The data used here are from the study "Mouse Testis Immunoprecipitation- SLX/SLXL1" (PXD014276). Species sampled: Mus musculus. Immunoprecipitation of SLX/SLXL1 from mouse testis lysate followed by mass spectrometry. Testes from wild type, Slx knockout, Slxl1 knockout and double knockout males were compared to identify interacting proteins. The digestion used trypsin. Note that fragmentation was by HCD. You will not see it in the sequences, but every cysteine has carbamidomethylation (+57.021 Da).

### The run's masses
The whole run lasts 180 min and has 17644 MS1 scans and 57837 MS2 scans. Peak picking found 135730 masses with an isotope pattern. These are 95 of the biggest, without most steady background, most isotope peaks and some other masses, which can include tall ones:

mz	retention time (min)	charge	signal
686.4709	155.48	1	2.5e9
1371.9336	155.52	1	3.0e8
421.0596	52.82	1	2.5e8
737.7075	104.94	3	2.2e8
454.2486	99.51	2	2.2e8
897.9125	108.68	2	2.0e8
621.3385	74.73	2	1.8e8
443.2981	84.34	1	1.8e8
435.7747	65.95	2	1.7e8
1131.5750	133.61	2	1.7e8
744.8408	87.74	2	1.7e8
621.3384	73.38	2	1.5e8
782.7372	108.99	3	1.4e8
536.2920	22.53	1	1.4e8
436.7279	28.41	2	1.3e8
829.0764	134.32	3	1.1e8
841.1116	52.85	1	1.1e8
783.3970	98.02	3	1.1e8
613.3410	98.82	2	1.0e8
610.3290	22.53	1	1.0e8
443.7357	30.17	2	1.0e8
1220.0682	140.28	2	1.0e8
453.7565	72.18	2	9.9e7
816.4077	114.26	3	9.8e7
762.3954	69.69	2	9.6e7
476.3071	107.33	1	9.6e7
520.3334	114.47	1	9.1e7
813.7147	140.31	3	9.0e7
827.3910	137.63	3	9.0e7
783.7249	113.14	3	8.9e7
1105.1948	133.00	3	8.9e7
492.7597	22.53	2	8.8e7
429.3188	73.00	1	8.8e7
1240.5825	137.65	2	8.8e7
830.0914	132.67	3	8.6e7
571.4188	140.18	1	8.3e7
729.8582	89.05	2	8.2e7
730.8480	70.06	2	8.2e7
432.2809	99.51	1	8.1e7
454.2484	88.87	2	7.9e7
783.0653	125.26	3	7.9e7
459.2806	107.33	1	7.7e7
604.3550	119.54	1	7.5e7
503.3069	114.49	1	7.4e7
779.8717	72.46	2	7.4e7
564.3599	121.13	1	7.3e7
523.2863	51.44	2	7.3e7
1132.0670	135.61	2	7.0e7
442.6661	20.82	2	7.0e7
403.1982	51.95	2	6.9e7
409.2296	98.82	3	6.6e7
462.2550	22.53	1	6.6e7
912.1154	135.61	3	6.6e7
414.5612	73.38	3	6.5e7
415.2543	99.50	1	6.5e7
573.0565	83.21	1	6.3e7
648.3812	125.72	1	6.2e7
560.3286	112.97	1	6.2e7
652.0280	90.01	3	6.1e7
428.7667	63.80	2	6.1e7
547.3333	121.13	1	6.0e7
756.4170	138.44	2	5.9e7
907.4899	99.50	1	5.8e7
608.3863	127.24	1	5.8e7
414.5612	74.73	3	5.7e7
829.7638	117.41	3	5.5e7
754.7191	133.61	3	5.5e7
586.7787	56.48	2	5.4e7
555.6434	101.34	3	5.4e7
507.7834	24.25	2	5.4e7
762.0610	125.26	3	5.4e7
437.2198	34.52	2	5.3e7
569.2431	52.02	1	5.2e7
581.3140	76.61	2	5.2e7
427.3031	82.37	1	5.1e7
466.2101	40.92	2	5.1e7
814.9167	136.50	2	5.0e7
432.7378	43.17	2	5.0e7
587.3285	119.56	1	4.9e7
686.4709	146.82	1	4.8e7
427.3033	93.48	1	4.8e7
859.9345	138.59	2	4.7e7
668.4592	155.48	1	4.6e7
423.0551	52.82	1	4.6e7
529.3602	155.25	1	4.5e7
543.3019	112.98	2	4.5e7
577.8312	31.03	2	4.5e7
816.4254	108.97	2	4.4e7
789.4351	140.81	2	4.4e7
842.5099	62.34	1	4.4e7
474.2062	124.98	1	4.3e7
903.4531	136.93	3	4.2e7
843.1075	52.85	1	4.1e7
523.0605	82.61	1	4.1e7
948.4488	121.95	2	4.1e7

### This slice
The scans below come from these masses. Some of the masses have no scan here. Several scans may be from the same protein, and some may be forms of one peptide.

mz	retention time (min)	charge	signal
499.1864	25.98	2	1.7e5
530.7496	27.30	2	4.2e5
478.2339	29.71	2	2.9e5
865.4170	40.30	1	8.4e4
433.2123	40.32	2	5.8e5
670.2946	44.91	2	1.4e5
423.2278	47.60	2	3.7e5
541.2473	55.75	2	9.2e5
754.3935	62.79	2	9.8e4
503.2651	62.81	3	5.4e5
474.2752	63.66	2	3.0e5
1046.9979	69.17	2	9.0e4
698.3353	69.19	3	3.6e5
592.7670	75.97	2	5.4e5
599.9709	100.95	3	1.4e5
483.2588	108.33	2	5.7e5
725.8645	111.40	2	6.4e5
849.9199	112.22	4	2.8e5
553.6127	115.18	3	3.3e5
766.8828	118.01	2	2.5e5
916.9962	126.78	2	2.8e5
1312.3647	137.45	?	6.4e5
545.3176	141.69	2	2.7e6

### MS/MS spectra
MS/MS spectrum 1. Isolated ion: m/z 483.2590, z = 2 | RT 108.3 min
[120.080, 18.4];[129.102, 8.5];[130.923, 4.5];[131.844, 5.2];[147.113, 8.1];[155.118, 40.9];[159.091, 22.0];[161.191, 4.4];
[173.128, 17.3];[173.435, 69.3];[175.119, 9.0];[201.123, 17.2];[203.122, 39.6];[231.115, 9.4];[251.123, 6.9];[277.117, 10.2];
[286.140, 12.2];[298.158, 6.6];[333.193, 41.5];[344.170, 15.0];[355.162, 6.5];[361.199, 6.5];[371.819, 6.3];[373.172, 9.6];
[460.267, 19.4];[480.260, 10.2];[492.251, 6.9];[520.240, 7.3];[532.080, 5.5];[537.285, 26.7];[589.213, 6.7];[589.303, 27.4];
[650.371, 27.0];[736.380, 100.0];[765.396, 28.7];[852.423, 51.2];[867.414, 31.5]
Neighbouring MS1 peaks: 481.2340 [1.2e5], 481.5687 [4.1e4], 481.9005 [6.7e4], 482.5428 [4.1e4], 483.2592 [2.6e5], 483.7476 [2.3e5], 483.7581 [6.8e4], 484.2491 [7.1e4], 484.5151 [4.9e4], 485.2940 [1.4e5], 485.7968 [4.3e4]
Annotation: y1 +K 147.113, y2 +W 333.193, y3 +F 480.260, y4 +G 537.285, y5 +L 650.371, y6 +D 765.396, y7 +S 852.423, b2 +LS 201.123, y1-H2O 129.102, a2 173.128, internal DLG 286.140, internal SDLG 373.172, immonium F 120.080, immonium W 159.091
Peptide call: LSDLGFWK
Assignment confidence: 99%
Source protein: Tektin-5 (Tekt5, G5E8A8)

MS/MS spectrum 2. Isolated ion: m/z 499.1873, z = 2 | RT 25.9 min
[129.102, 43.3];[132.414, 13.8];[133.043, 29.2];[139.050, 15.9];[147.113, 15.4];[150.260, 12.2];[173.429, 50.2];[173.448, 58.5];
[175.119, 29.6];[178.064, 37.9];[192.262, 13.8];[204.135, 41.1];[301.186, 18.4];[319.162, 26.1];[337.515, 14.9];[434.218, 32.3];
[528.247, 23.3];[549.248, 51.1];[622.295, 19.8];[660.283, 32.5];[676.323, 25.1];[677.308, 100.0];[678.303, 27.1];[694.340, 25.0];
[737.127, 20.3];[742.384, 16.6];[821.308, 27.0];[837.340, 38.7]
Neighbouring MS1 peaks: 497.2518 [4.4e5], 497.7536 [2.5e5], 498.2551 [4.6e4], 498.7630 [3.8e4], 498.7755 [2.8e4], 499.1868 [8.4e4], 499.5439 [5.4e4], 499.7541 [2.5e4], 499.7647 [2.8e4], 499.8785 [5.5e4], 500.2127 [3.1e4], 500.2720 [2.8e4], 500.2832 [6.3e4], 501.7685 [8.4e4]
Annotation: y1 +R 175.119, y3 +QM 434.218, y4 +D 549.248, y5 +Q 677.308, y6 +C 837.340, y5-NH3 660.283, a1 133.043
Peptide call: CCQDQMR
Assignment confidence: 99%
Source protein: Tektin-5 (Tekt5, G5E8A8)

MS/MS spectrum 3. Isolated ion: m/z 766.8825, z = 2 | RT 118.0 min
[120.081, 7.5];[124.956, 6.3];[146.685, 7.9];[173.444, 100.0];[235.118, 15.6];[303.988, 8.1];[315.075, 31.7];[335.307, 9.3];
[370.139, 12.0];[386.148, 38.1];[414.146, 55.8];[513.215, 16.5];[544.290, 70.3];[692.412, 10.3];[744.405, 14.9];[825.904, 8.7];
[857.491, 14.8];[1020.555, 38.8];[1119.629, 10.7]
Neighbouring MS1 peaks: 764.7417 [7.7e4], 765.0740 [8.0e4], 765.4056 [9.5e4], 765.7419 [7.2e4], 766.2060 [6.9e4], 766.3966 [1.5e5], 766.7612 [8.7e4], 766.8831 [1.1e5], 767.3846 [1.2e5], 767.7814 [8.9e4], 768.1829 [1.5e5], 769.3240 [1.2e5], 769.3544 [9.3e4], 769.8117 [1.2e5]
Annotation: y4 544.290, y6 +SI 744.405, y7 +I 857.491, y8 +Y 1020.555, y9 +V 1119.629, b3 +CGN(-17.03) 315.075, b4 +V 414.146, b5 +V 513.215, a4 386.148, internal PH 235.118
Peptide call: CGN(-17.03)VVYISIPHYK
Assignment confidence: 75%
Runners-up: something unlisted (confidence 25%)
Source protein: La-related protein 7 (Larp7, Q05CL8), if the peptide is right

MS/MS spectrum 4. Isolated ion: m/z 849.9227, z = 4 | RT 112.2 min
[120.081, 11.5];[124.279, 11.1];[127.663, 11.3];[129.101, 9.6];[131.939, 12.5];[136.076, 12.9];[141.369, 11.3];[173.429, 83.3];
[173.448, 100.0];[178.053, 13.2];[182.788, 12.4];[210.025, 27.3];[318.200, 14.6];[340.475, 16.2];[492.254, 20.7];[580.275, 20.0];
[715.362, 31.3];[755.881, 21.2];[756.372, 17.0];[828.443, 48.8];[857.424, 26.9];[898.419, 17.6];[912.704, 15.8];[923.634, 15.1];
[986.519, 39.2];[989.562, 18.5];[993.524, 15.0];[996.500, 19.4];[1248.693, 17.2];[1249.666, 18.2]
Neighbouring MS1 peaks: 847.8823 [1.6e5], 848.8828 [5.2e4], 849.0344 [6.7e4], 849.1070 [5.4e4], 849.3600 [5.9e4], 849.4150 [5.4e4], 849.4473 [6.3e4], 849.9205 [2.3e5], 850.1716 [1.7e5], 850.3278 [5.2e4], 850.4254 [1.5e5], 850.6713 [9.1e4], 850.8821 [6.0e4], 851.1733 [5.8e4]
Annotation: y4 492.254, y8 986.519, b7 715.362, b8 +L 828.443, internal PPAGQE 580.275, immonium F 120.081, immonium Y 136.076
Peptide call: KGCGLQALPPAGQEPVVQECYQPFHLPGYR
Assignment confidence: 60%
Runners-up: something unlisted (confidence 40%)
Source protein: Tektin-5 (Tekt5, G5E8A8), if the peptide is right

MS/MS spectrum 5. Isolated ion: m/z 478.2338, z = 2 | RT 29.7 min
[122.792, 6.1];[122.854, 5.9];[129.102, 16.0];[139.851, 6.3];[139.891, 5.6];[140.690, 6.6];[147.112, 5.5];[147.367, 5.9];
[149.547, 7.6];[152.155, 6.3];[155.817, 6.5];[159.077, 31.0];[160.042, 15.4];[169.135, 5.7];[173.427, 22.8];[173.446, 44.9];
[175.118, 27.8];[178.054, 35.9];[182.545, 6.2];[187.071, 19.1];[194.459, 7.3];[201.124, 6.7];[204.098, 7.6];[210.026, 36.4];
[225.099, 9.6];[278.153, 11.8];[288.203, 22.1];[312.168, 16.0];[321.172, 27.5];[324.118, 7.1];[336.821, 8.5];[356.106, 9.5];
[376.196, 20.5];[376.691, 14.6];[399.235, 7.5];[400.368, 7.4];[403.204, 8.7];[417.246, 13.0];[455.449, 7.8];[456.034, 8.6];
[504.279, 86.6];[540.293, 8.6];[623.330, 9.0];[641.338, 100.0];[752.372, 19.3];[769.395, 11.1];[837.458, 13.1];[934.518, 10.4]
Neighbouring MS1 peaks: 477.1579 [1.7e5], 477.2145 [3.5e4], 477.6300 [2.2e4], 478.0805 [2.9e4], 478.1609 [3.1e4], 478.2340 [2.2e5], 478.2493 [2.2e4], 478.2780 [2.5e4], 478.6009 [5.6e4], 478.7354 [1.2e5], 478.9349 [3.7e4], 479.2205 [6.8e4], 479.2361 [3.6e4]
Annotation: y1 +R 175.118, y3 +LE 417.246, y4 +S 504.279, y5 +H 641.338, y5++ 321.172, y6 +Q 769.395, b2 +DA 187.071, y3-H2O 399.235, y5-H2O 623.330, y5-H2O++ 312.168, y6-NH3 752.372, y6-H2O++ 376.196, y6-NH3++ 376.691, a2 159.077, internal SL 201.124, internal HS 225.099
Peptide call: DAQHSLER
Assignment confidence: 98%
Source protein: Tektin-5 (Tekt5, G5E8A8)

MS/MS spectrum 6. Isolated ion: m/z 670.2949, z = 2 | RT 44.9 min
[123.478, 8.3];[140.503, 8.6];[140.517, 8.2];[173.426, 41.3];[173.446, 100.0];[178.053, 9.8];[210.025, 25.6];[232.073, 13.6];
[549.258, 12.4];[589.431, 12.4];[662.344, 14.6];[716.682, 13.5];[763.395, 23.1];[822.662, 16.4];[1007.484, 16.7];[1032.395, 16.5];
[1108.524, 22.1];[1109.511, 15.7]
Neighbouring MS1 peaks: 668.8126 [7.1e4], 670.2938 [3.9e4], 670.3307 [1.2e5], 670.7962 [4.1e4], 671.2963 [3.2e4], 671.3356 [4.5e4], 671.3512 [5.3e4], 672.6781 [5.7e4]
Annotation: y5 549.258, y6 +L 662.344, y7 +T 763.395, y9 +DE 1007.484, y10 +T 1108.524, b2 +AC 232.073
Peptide call: ACTDETLTSGER
Assignment confidence: 90%
Source protein: Zinc finger, C3H1-type containing (Zfc3h1, B2RT41)

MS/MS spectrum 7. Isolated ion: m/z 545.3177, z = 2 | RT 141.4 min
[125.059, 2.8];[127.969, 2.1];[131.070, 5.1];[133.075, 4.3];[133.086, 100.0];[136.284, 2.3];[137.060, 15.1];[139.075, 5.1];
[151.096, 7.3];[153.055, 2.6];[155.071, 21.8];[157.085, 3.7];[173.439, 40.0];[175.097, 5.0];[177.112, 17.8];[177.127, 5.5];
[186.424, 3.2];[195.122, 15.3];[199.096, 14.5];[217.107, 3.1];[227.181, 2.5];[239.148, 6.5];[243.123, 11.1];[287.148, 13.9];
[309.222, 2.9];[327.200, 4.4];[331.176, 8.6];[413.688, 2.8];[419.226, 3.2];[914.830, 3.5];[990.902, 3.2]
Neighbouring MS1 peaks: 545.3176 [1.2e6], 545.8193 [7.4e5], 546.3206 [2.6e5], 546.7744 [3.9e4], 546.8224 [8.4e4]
Annotation: no ion series assigned
Peptide call: unassigned

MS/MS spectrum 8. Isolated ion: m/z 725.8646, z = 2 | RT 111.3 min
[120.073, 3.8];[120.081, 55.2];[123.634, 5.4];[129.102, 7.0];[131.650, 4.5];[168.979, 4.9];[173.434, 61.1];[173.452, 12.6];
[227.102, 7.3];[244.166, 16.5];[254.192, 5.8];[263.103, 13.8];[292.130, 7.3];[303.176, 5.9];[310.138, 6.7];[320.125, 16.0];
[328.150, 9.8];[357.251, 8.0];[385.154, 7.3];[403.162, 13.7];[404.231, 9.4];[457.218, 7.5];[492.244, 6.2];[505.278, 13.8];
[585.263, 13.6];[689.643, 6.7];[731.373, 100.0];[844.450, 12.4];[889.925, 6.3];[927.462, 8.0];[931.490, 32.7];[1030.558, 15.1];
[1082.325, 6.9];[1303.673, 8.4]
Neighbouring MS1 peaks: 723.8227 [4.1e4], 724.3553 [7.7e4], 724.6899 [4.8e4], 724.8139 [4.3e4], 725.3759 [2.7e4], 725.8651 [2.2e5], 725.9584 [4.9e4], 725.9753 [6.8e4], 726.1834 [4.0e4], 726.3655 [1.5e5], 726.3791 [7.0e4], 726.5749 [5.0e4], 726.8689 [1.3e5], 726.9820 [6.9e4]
Annotation: y3 +WAK 404.231, y4 +T 505.278, y6 +PE 731.373, y8 +SI 931.490, y9 +V 1030.558, b2 +FD 263.103, b3 +G 320.125, y1-H2O 129.102, b4-H2O 403.162, a3 292.130, internal PE 227.102, internal PET-H2O 310.138, internal PET 328.150, immonium F 120.081
Peptide call: FDGTVSIPETWAK
Assignment confidence: 99%
Source protein: Tektin-5 (Tekt5, G5E8A8)

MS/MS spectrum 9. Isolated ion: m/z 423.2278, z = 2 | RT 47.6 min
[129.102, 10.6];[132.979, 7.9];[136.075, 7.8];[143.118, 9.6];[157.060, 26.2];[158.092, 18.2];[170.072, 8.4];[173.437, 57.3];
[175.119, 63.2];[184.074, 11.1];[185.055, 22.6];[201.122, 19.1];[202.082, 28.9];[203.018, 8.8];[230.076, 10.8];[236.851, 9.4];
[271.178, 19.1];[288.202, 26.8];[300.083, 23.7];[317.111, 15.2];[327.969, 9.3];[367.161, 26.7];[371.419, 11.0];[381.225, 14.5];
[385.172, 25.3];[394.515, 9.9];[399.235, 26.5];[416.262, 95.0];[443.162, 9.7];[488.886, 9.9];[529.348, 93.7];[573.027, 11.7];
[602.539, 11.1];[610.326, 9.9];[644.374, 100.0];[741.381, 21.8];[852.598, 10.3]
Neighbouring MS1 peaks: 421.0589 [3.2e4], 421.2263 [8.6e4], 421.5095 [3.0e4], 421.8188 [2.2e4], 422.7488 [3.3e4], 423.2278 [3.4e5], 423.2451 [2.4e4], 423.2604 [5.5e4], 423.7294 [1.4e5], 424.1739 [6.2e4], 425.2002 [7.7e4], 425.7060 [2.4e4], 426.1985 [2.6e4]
Annotation: y1 +R 175.119, y2 +I 288.202, y3 +Q 416.262, y4 +L 529.348, y5 +D 644.374, b2 +SN 202.082, b3 +D 317.111, y1-NH3 158.092, y2-NH3 271.178, y3-NH3 399.235, y6-NH3 741.381, b2-H2O 184.074, b2-NH3 185.055, b3-NH3 300.083, internal ND 230.076
Peptide call: SNDLQIR
Assignment confidence: 99%
Source protein: Tektin-5 (Tekt5, G5E8A8)

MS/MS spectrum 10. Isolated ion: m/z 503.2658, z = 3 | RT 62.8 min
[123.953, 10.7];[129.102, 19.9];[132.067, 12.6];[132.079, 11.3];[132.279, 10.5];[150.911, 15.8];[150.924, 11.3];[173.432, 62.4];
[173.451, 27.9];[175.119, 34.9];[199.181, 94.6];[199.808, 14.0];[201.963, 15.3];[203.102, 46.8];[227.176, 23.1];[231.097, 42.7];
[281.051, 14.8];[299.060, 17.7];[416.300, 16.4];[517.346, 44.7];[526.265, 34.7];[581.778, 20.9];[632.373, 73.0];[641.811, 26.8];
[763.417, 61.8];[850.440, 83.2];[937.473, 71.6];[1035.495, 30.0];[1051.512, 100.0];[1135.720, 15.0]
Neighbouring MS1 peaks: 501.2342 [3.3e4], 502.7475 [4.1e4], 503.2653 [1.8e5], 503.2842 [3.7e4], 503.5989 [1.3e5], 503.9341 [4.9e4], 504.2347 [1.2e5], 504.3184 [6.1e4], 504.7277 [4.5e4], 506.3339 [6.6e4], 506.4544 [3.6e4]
Annotation: y1 +R 175.119, y3 +LK 416.300, y4 +T 517.346, y5 +D 632.373, y6 +M 763.417, y7 +S 850.440, y8 +S 937.473, y9 +N 1051.512, y9++ 526.265, b2 +LL 227.176, y10-H2O++ 581.778, a2 199.181, internal TE-CO 203.102, internal TE 231.097
Peptide call: LLTENSSMDTLKR
Assignment confidence: 99%
Source protein: Tektin-5 (Tekt5, G5E8A8)

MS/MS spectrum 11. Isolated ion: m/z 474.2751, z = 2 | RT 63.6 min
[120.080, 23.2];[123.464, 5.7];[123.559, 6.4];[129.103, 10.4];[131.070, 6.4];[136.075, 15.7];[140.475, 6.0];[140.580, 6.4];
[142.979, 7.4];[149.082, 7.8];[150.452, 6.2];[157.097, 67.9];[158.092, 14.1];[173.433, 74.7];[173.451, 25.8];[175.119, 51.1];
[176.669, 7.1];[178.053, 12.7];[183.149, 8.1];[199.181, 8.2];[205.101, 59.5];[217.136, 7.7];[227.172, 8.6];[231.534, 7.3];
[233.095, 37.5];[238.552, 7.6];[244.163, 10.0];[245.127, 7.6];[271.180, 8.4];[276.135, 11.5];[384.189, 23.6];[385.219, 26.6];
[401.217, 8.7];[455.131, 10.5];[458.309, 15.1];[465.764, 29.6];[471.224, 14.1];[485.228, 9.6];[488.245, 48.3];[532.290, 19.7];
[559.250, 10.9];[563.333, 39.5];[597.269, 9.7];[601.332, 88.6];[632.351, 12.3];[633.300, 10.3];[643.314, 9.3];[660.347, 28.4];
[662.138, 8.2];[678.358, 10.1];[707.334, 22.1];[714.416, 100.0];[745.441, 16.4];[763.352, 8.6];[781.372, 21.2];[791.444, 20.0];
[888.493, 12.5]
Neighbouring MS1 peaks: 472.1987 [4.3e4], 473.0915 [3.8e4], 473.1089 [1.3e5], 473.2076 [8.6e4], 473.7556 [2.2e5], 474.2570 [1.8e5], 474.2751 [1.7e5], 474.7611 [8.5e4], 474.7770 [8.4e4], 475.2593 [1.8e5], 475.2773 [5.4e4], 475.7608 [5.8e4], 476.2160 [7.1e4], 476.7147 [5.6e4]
Annotation: y1 +R 175.119, y4 +FQI 563.333, y5 +D 678.358, y6 +I 791.444, b3 +RID 385.219, b4 +F 532.290, b5 +Q 660.347, y1-NH3 158.092, y2-NH3 271.180, b5-NH3 643.314, a5 632.351, precursor-NH3++ 465.764, immonium F 120.080
Peptide call: RIDFQIR
Assignment confidence: 99%
Source protein: Tektin-5 (Tekt5, G5E8A8)

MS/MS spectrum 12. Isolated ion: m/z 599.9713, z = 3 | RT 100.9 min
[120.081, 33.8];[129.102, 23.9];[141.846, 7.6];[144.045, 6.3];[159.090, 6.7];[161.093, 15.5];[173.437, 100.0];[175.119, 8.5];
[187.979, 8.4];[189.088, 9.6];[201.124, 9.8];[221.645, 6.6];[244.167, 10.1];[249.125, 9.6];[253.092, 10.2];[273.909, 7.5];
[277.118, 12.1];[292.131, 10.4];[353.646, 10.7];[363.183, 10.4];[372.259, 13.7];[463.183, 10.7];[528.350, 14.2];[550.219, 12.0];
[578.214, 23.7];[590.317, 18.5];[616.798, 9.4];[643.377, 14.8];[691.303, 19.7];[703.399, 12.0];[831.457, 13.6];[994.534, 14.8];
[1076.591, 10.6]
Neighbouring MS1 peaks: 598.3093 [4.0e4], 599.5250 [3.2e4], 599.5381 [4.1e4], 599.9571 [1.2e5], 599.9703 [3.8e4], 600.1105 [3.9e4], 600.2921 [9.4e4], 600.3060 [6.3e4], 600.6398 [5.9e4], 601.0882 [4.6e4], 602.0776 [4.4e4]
Annotation: y3 +SEK 363.183, y5 +VQ 590.317, y6 +L 703.399, y7 +Q 831.457, y8 +Y 994.534, b2 +DH 253.092, b5 +MGH 578.214, b6 +L 691.303, y1-H2O 129.102, a5 550.219
Peptide call: DHMGHLLYQLVQSEK
Assignment confidence: 99%
Source protein: Eukaryotic translation initiation factor 4 gamma 3 (Eif4g3, Q80XI3)

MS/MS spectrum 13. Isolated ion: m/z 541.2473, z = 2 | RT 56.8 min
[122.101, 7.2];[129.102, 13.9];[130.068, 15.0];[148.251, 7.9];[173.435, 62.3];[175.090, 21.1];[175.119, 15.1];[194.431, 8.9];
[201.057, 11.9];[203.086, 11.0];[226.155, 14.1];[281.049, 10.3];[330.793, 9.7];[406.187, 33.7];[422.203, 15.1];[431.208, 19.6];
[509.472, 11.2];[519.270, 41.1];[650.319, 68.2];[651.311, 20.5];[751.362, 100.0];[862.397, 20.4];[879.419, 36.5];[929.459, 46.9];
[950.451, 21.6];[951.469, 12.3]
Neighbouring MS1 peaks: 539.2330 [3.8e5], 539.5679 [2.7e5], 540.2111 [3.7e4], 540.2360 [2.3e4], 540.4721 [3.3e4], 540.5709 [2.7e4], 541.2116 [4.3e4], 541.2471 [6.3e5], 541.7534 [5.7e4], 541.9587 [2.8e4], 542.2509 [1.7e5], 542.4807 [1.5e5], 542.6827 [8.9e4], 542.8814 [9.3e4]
Annotation: y1 +R 175.119, y3 +AC 406.187, y4 +L 519.270, y5 +M 650.319, y6 +T 751.362, y7 +Q 879.419, y8 +A 950.451, b2 +MA 203.086, y7-NH3 862.397, y7-H2O++ 431.208, a2 175.090
Peptide call: MAQTMLACR
Assignment confidence: 90%
Source protein: Tektin-5 (Tekt5, G5E8A8)

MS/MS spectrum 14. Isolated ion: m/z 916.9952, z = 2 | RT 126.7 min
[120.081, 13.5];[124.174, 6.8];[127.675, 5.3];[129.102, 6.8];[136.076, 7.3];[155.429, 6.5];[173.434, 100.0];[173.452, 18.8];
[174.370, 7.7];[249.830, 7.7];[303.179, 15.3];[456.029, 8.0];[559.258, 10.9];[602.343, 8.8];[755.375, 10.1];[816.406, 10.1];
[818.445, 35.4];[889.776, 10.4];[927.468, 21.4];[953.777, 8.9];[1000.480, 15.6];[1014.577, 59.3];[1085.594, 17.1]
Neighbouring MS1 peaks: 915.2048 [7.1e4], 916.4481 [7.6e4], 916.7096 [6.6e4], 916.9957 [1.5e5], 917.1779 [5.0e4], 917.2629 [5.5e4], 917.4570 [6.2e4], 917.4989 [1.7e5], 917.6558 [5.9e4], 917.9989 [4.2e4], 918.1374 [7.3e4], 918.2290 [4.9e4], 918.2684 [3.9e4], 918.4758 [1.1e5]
Annotation: y8 818.445, y10 +PV 1014.577, y11 +A 1085.594, y1-H2O 129.102, internal PMSTAA 559.258, immonium F 120.081
Peptide call: ILDSFTAAPVPMSTAALK
Assignment confidence: 60%
Runners-up: something unlisted (confidence 40%)
Source protein: Protein SON (Son, Q9QX47), if the peptide is right

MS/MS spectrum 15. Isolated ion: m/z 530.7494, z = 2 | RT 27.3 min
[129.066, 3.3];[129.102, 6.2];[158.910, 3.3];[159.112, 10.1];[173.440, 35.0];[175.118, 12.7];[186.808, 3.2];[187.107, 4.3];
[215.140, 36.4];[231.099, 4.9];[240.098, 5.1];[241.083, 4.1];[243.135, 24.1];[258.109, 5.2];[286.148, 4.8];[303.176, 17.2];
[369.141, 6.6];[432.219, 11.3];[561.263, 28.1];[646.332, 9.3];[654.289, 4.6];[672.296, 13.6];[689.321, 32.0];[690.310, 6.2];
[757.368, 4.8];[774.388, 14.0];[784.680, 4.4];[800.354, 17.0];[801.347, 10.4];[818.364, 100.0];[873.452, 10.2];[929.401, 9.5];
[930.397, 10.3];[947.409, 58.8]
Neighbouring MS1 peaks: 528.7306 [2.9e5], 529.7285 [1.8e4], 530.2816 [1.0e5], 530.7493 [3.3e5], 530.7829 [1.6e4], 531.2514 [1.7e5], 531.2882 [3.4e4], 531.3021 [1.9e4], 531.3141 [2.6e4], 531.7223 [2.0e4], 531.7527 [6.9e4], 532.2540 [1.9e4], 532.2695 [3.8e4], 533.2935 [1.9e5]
Annotation: y1 +R 175.118, y2 +Q 303.176, y3 +E 432.219, y4 +E 561.263, y5 +Q 689.321, y6 +E 818.364, y7 +E 947.409, b2 +IE 243.135, y2-NH3 286.148, y5-NH3 672.296, y6-H2O 800.354, y6-NH3 801.347, y7-H2O 929.401, a2 215.140, internal EQ-H2O 240.098, internal EQ 258.109, y7-H2O 13C 930.397
Peptide call: IEEQEEQR
Assignment confidence: 99%
Source protein: Eukaryotic translation initiation factor 4 gamma 3 (Eif4g3, Q80XI3)

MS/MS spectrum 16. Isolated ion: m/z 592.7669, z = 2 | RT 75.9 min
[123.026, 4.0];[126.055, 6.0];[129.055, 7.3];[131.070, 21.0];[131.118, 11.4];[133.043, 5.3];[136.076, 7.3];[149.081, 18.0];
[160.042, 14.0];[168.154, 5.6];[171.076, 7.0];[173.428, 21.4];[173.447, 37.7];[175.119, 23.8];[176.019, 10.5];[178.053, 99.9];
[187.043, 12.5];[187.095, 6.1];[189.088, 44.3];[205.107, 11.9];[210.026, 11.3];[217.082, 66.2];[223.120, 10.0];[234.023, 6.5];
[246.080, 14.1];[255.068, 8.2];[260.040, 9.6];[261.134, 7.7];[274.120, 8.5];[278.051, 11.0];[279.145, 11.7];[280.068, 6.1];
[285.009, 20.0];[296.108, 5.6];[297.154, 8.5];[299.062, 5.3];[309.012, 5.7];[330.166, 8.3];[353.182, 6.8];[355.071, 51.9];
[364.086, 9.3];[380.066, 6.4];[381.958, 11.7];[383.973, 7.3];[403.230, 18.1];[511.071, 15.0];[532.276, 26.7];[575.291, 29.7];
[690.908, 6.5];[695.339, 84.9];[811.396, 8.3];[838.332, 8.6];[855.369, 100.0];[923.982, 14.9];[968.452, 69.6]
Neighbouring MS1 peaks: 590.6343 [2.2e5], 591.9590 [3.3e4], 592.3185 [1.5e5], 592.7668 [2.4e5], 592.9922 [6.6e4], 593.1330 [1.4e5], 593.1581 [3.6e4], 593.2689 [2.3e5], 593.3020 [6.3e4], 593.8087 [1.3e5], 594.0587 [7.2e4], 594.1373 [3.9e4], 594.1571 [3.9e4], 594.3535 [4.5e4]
Annotation: y1 +R 175.119, y3 +LD 403.230, y4 +E 532.276, y5 +Y 695.339, y6 +C 855.369, y7 +L 968.452, b2 +SE 217.082, b3 +L 330.166, y6-NH3 838.332, a2 189.088, internal LC 274.120, immonium C(cam) 133.043, immonium Y 136.076
Peptide call: SELCYELDR
Assignment confidence: 99%
Source protein: Tektin-5 (Tekt5, G5E8A8)

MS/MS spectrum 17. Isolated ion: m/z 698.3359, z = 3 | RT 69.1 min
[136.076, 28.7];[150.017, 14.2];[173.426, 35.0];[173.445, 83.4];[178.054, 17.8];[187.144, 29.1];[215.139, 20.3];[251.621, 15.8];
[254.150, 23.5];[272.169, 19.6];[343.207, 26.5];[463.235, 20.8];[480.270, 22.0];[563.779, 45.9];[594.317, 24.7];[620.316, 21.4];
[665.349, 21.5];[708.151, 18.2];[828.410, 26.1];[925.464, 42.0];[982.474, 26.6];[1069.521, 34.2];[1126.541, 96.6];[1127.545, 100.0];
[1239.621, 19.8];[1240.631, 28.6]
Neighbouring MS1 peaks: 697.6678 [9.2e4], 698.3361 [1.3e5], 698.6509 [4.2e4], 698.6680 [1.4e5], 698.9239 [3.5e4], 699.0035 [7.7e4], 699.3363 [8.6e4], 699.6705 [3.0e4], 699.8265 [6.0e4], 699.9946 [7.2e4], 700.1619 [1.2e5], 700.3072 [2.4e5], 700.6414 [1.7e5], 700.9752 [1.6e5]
Annotation: y2 +PR 272.169, y3 +A 343.207, y4 +H 480.270, y5 +N 594.317, y6 +A 665.349, y7 +Y 828.410, y8 +P 925.464, y8++ 463.235, y9 +G 982.474, y10 +S 1069.521, y11 +G 1126.541, y11++ 563.779, y12 +I 1239.621, y12++ 620.316, b2 +LT 215.139, b3-H2O 254.150, a2 187.144, immonium Y 136.076, y11 13C 1127.545, y12 13C 1240.631
Peptide call: LTGYTCSAIGSGPYANHAPR
Assignment confidence: 99%
Source protein: Tektin-5 (Tekt5, G5E8A8)

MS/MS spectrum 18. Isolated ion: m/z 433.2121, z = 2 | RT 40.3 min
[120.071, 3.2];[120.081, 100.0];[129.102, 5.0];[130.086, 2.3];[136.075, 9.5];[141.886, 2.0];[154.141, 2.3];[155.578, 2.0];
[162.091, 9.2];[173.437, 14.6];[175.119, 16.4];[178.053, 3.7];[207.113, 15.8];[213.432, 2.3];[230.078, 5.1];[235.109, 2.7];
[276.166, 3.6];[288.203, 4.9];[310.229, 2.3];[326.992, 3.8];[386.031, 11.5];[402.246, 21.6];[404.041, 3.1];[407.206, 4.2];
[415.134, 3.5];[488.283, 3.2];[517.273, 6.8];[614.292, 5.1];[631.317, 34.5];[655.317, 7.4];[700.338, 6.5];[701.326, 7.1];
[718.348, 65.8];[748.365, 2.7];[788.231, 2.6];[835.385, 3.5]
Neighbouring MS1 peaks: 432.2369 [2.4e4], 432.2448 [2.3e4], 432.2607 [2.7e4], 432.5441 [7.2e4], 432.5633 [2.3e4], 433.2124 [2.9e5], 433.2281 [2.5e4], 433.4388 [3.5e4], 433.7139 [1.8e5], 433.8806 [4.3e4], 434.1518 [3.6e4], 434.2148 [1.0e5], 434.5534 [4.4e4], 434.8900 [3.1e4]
Annotation: y1 +R 175.119, y2 +I 288.203, y3 +N 402.246, y4 +D 517.273, y5 +N 631.317, y6 +S 718.348, b2 +FS 235.109, y5-NH3 614.292, y6-H2O 700.338, y6-NH3 701.326, a2 207.113, internal ND 230.078, immonium F 120.081
Peptide call: FSNDNIR
Assignment confidence: 99%
Source protein: Tektin-5 (Tekt5, G5E8A8)

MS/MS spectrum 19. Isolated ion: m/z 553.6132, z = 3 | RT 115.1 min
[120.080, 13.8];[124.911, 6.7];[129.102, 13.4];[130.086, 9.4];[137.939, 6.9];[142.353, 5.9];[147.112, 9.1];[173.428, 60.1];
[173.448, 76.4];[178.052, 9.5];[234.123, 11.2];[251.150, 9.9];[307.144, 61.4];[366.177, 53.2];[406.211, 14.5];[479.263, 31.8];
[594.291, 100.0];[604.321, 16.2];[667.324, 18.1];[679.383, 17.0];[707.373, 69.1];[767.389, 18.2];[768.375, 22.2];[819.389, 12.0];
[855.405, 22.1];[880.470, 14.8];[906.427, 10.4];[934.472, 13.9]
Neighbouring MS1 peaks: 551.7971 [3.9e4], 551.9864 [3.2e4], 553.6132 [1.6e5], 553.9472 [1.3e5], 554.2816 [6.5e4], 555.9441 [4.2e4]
Annotation: y1 +K 147.112, y2 +C 307.144, y3 +V 406.211, y5 +NF 667.324, y6 +T 768.375, y7 +S 855.405, b3 +DIH 366.177, b4 +L 479.263, b5 +D 594.291, b6 +L 707.373, y1-H2O 129.102, y1-NH3 130.086, a6 679.383, internal IH 251.150, immonium F 120.080
Peptide call: DIHLDLPSTNFVCK
Assignment confidence: 99%
Source protein: Protein SON (Son, Q9QX47)

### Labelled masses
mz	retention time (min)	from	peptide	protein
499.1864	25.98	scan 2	CCQDQMR	Tekt5
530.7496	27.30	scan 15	IEEQEEQR	Eif4g3
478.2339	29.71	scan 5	DAQHSLER	Tekt5
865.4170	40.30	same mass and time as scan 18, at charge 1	FSNDNIR	Tekt5
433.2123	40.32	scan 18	FSNDNIR	Tekt5
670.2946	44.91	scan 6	ACTDETLTSGER	Zfc3h1
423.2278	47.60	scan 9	SNDLQIR	Tekt5
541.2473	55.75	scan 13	MAQTMLACR	Tekt5
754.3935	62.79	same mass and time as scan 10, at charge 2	LLTENSSMDTLKR	Tekt5
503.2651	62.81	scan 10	LLTENSSMDTLKR	Tekt5
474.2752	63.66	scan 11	RIDFQIR	Tekt5
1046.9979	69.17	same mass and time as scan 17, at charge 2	LTGYTCSAIGSGPYANHAPR	Tekt5
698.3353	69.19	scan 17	LTGYTCSAIGSGPYANHAPR	Tekt5
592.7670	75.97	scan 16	SELCYELDR	Tekt5
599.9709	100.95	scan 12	DHMGHLLYQLVQSEK	Eif4g3
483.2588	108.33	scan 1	LSDLGFWK	Tekt5
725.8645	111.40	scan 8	FDGTVSIPETWAK	Tekt5
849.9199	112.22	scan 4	KGCGLQALPPAGQEPVVQECYQPFHLPGYR (uncertain)	Tekt5, if the peptide is right
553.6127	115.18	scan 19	DIHLDLPSTNFVCK	Son
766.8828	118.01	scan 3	CGN(-17.03)VVYISIPHYK (uncertain)	Larp7, if the peptide is right
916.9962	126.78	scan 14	ILDSFTAAPVPMSTAALK (uncertain)	Son, if the peptide is right
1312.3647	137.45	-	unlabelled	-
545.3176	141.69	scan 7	unlabelled	-

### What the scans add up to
- Scans 1, 2, 5, 8, 9, 10, 11, 13, 16, 17 and 18: 11 peptides of Tektin-5 (Tekt5, G5E8A8). These scans cover residues 98-104, 146-175, 224-230, 235-241, 245-252, 286-305, 391-399 and 482-501 of its 557 residues. Scan 4 may belong here too.
- Scans 12 and 15: 2 peptides of Eukaryotic translation initiation factor 4 gamma 3 (Eif4g3, Q80XI3). These scans cover residues 1000-1007 and 1269-1283 of its 1579 residues.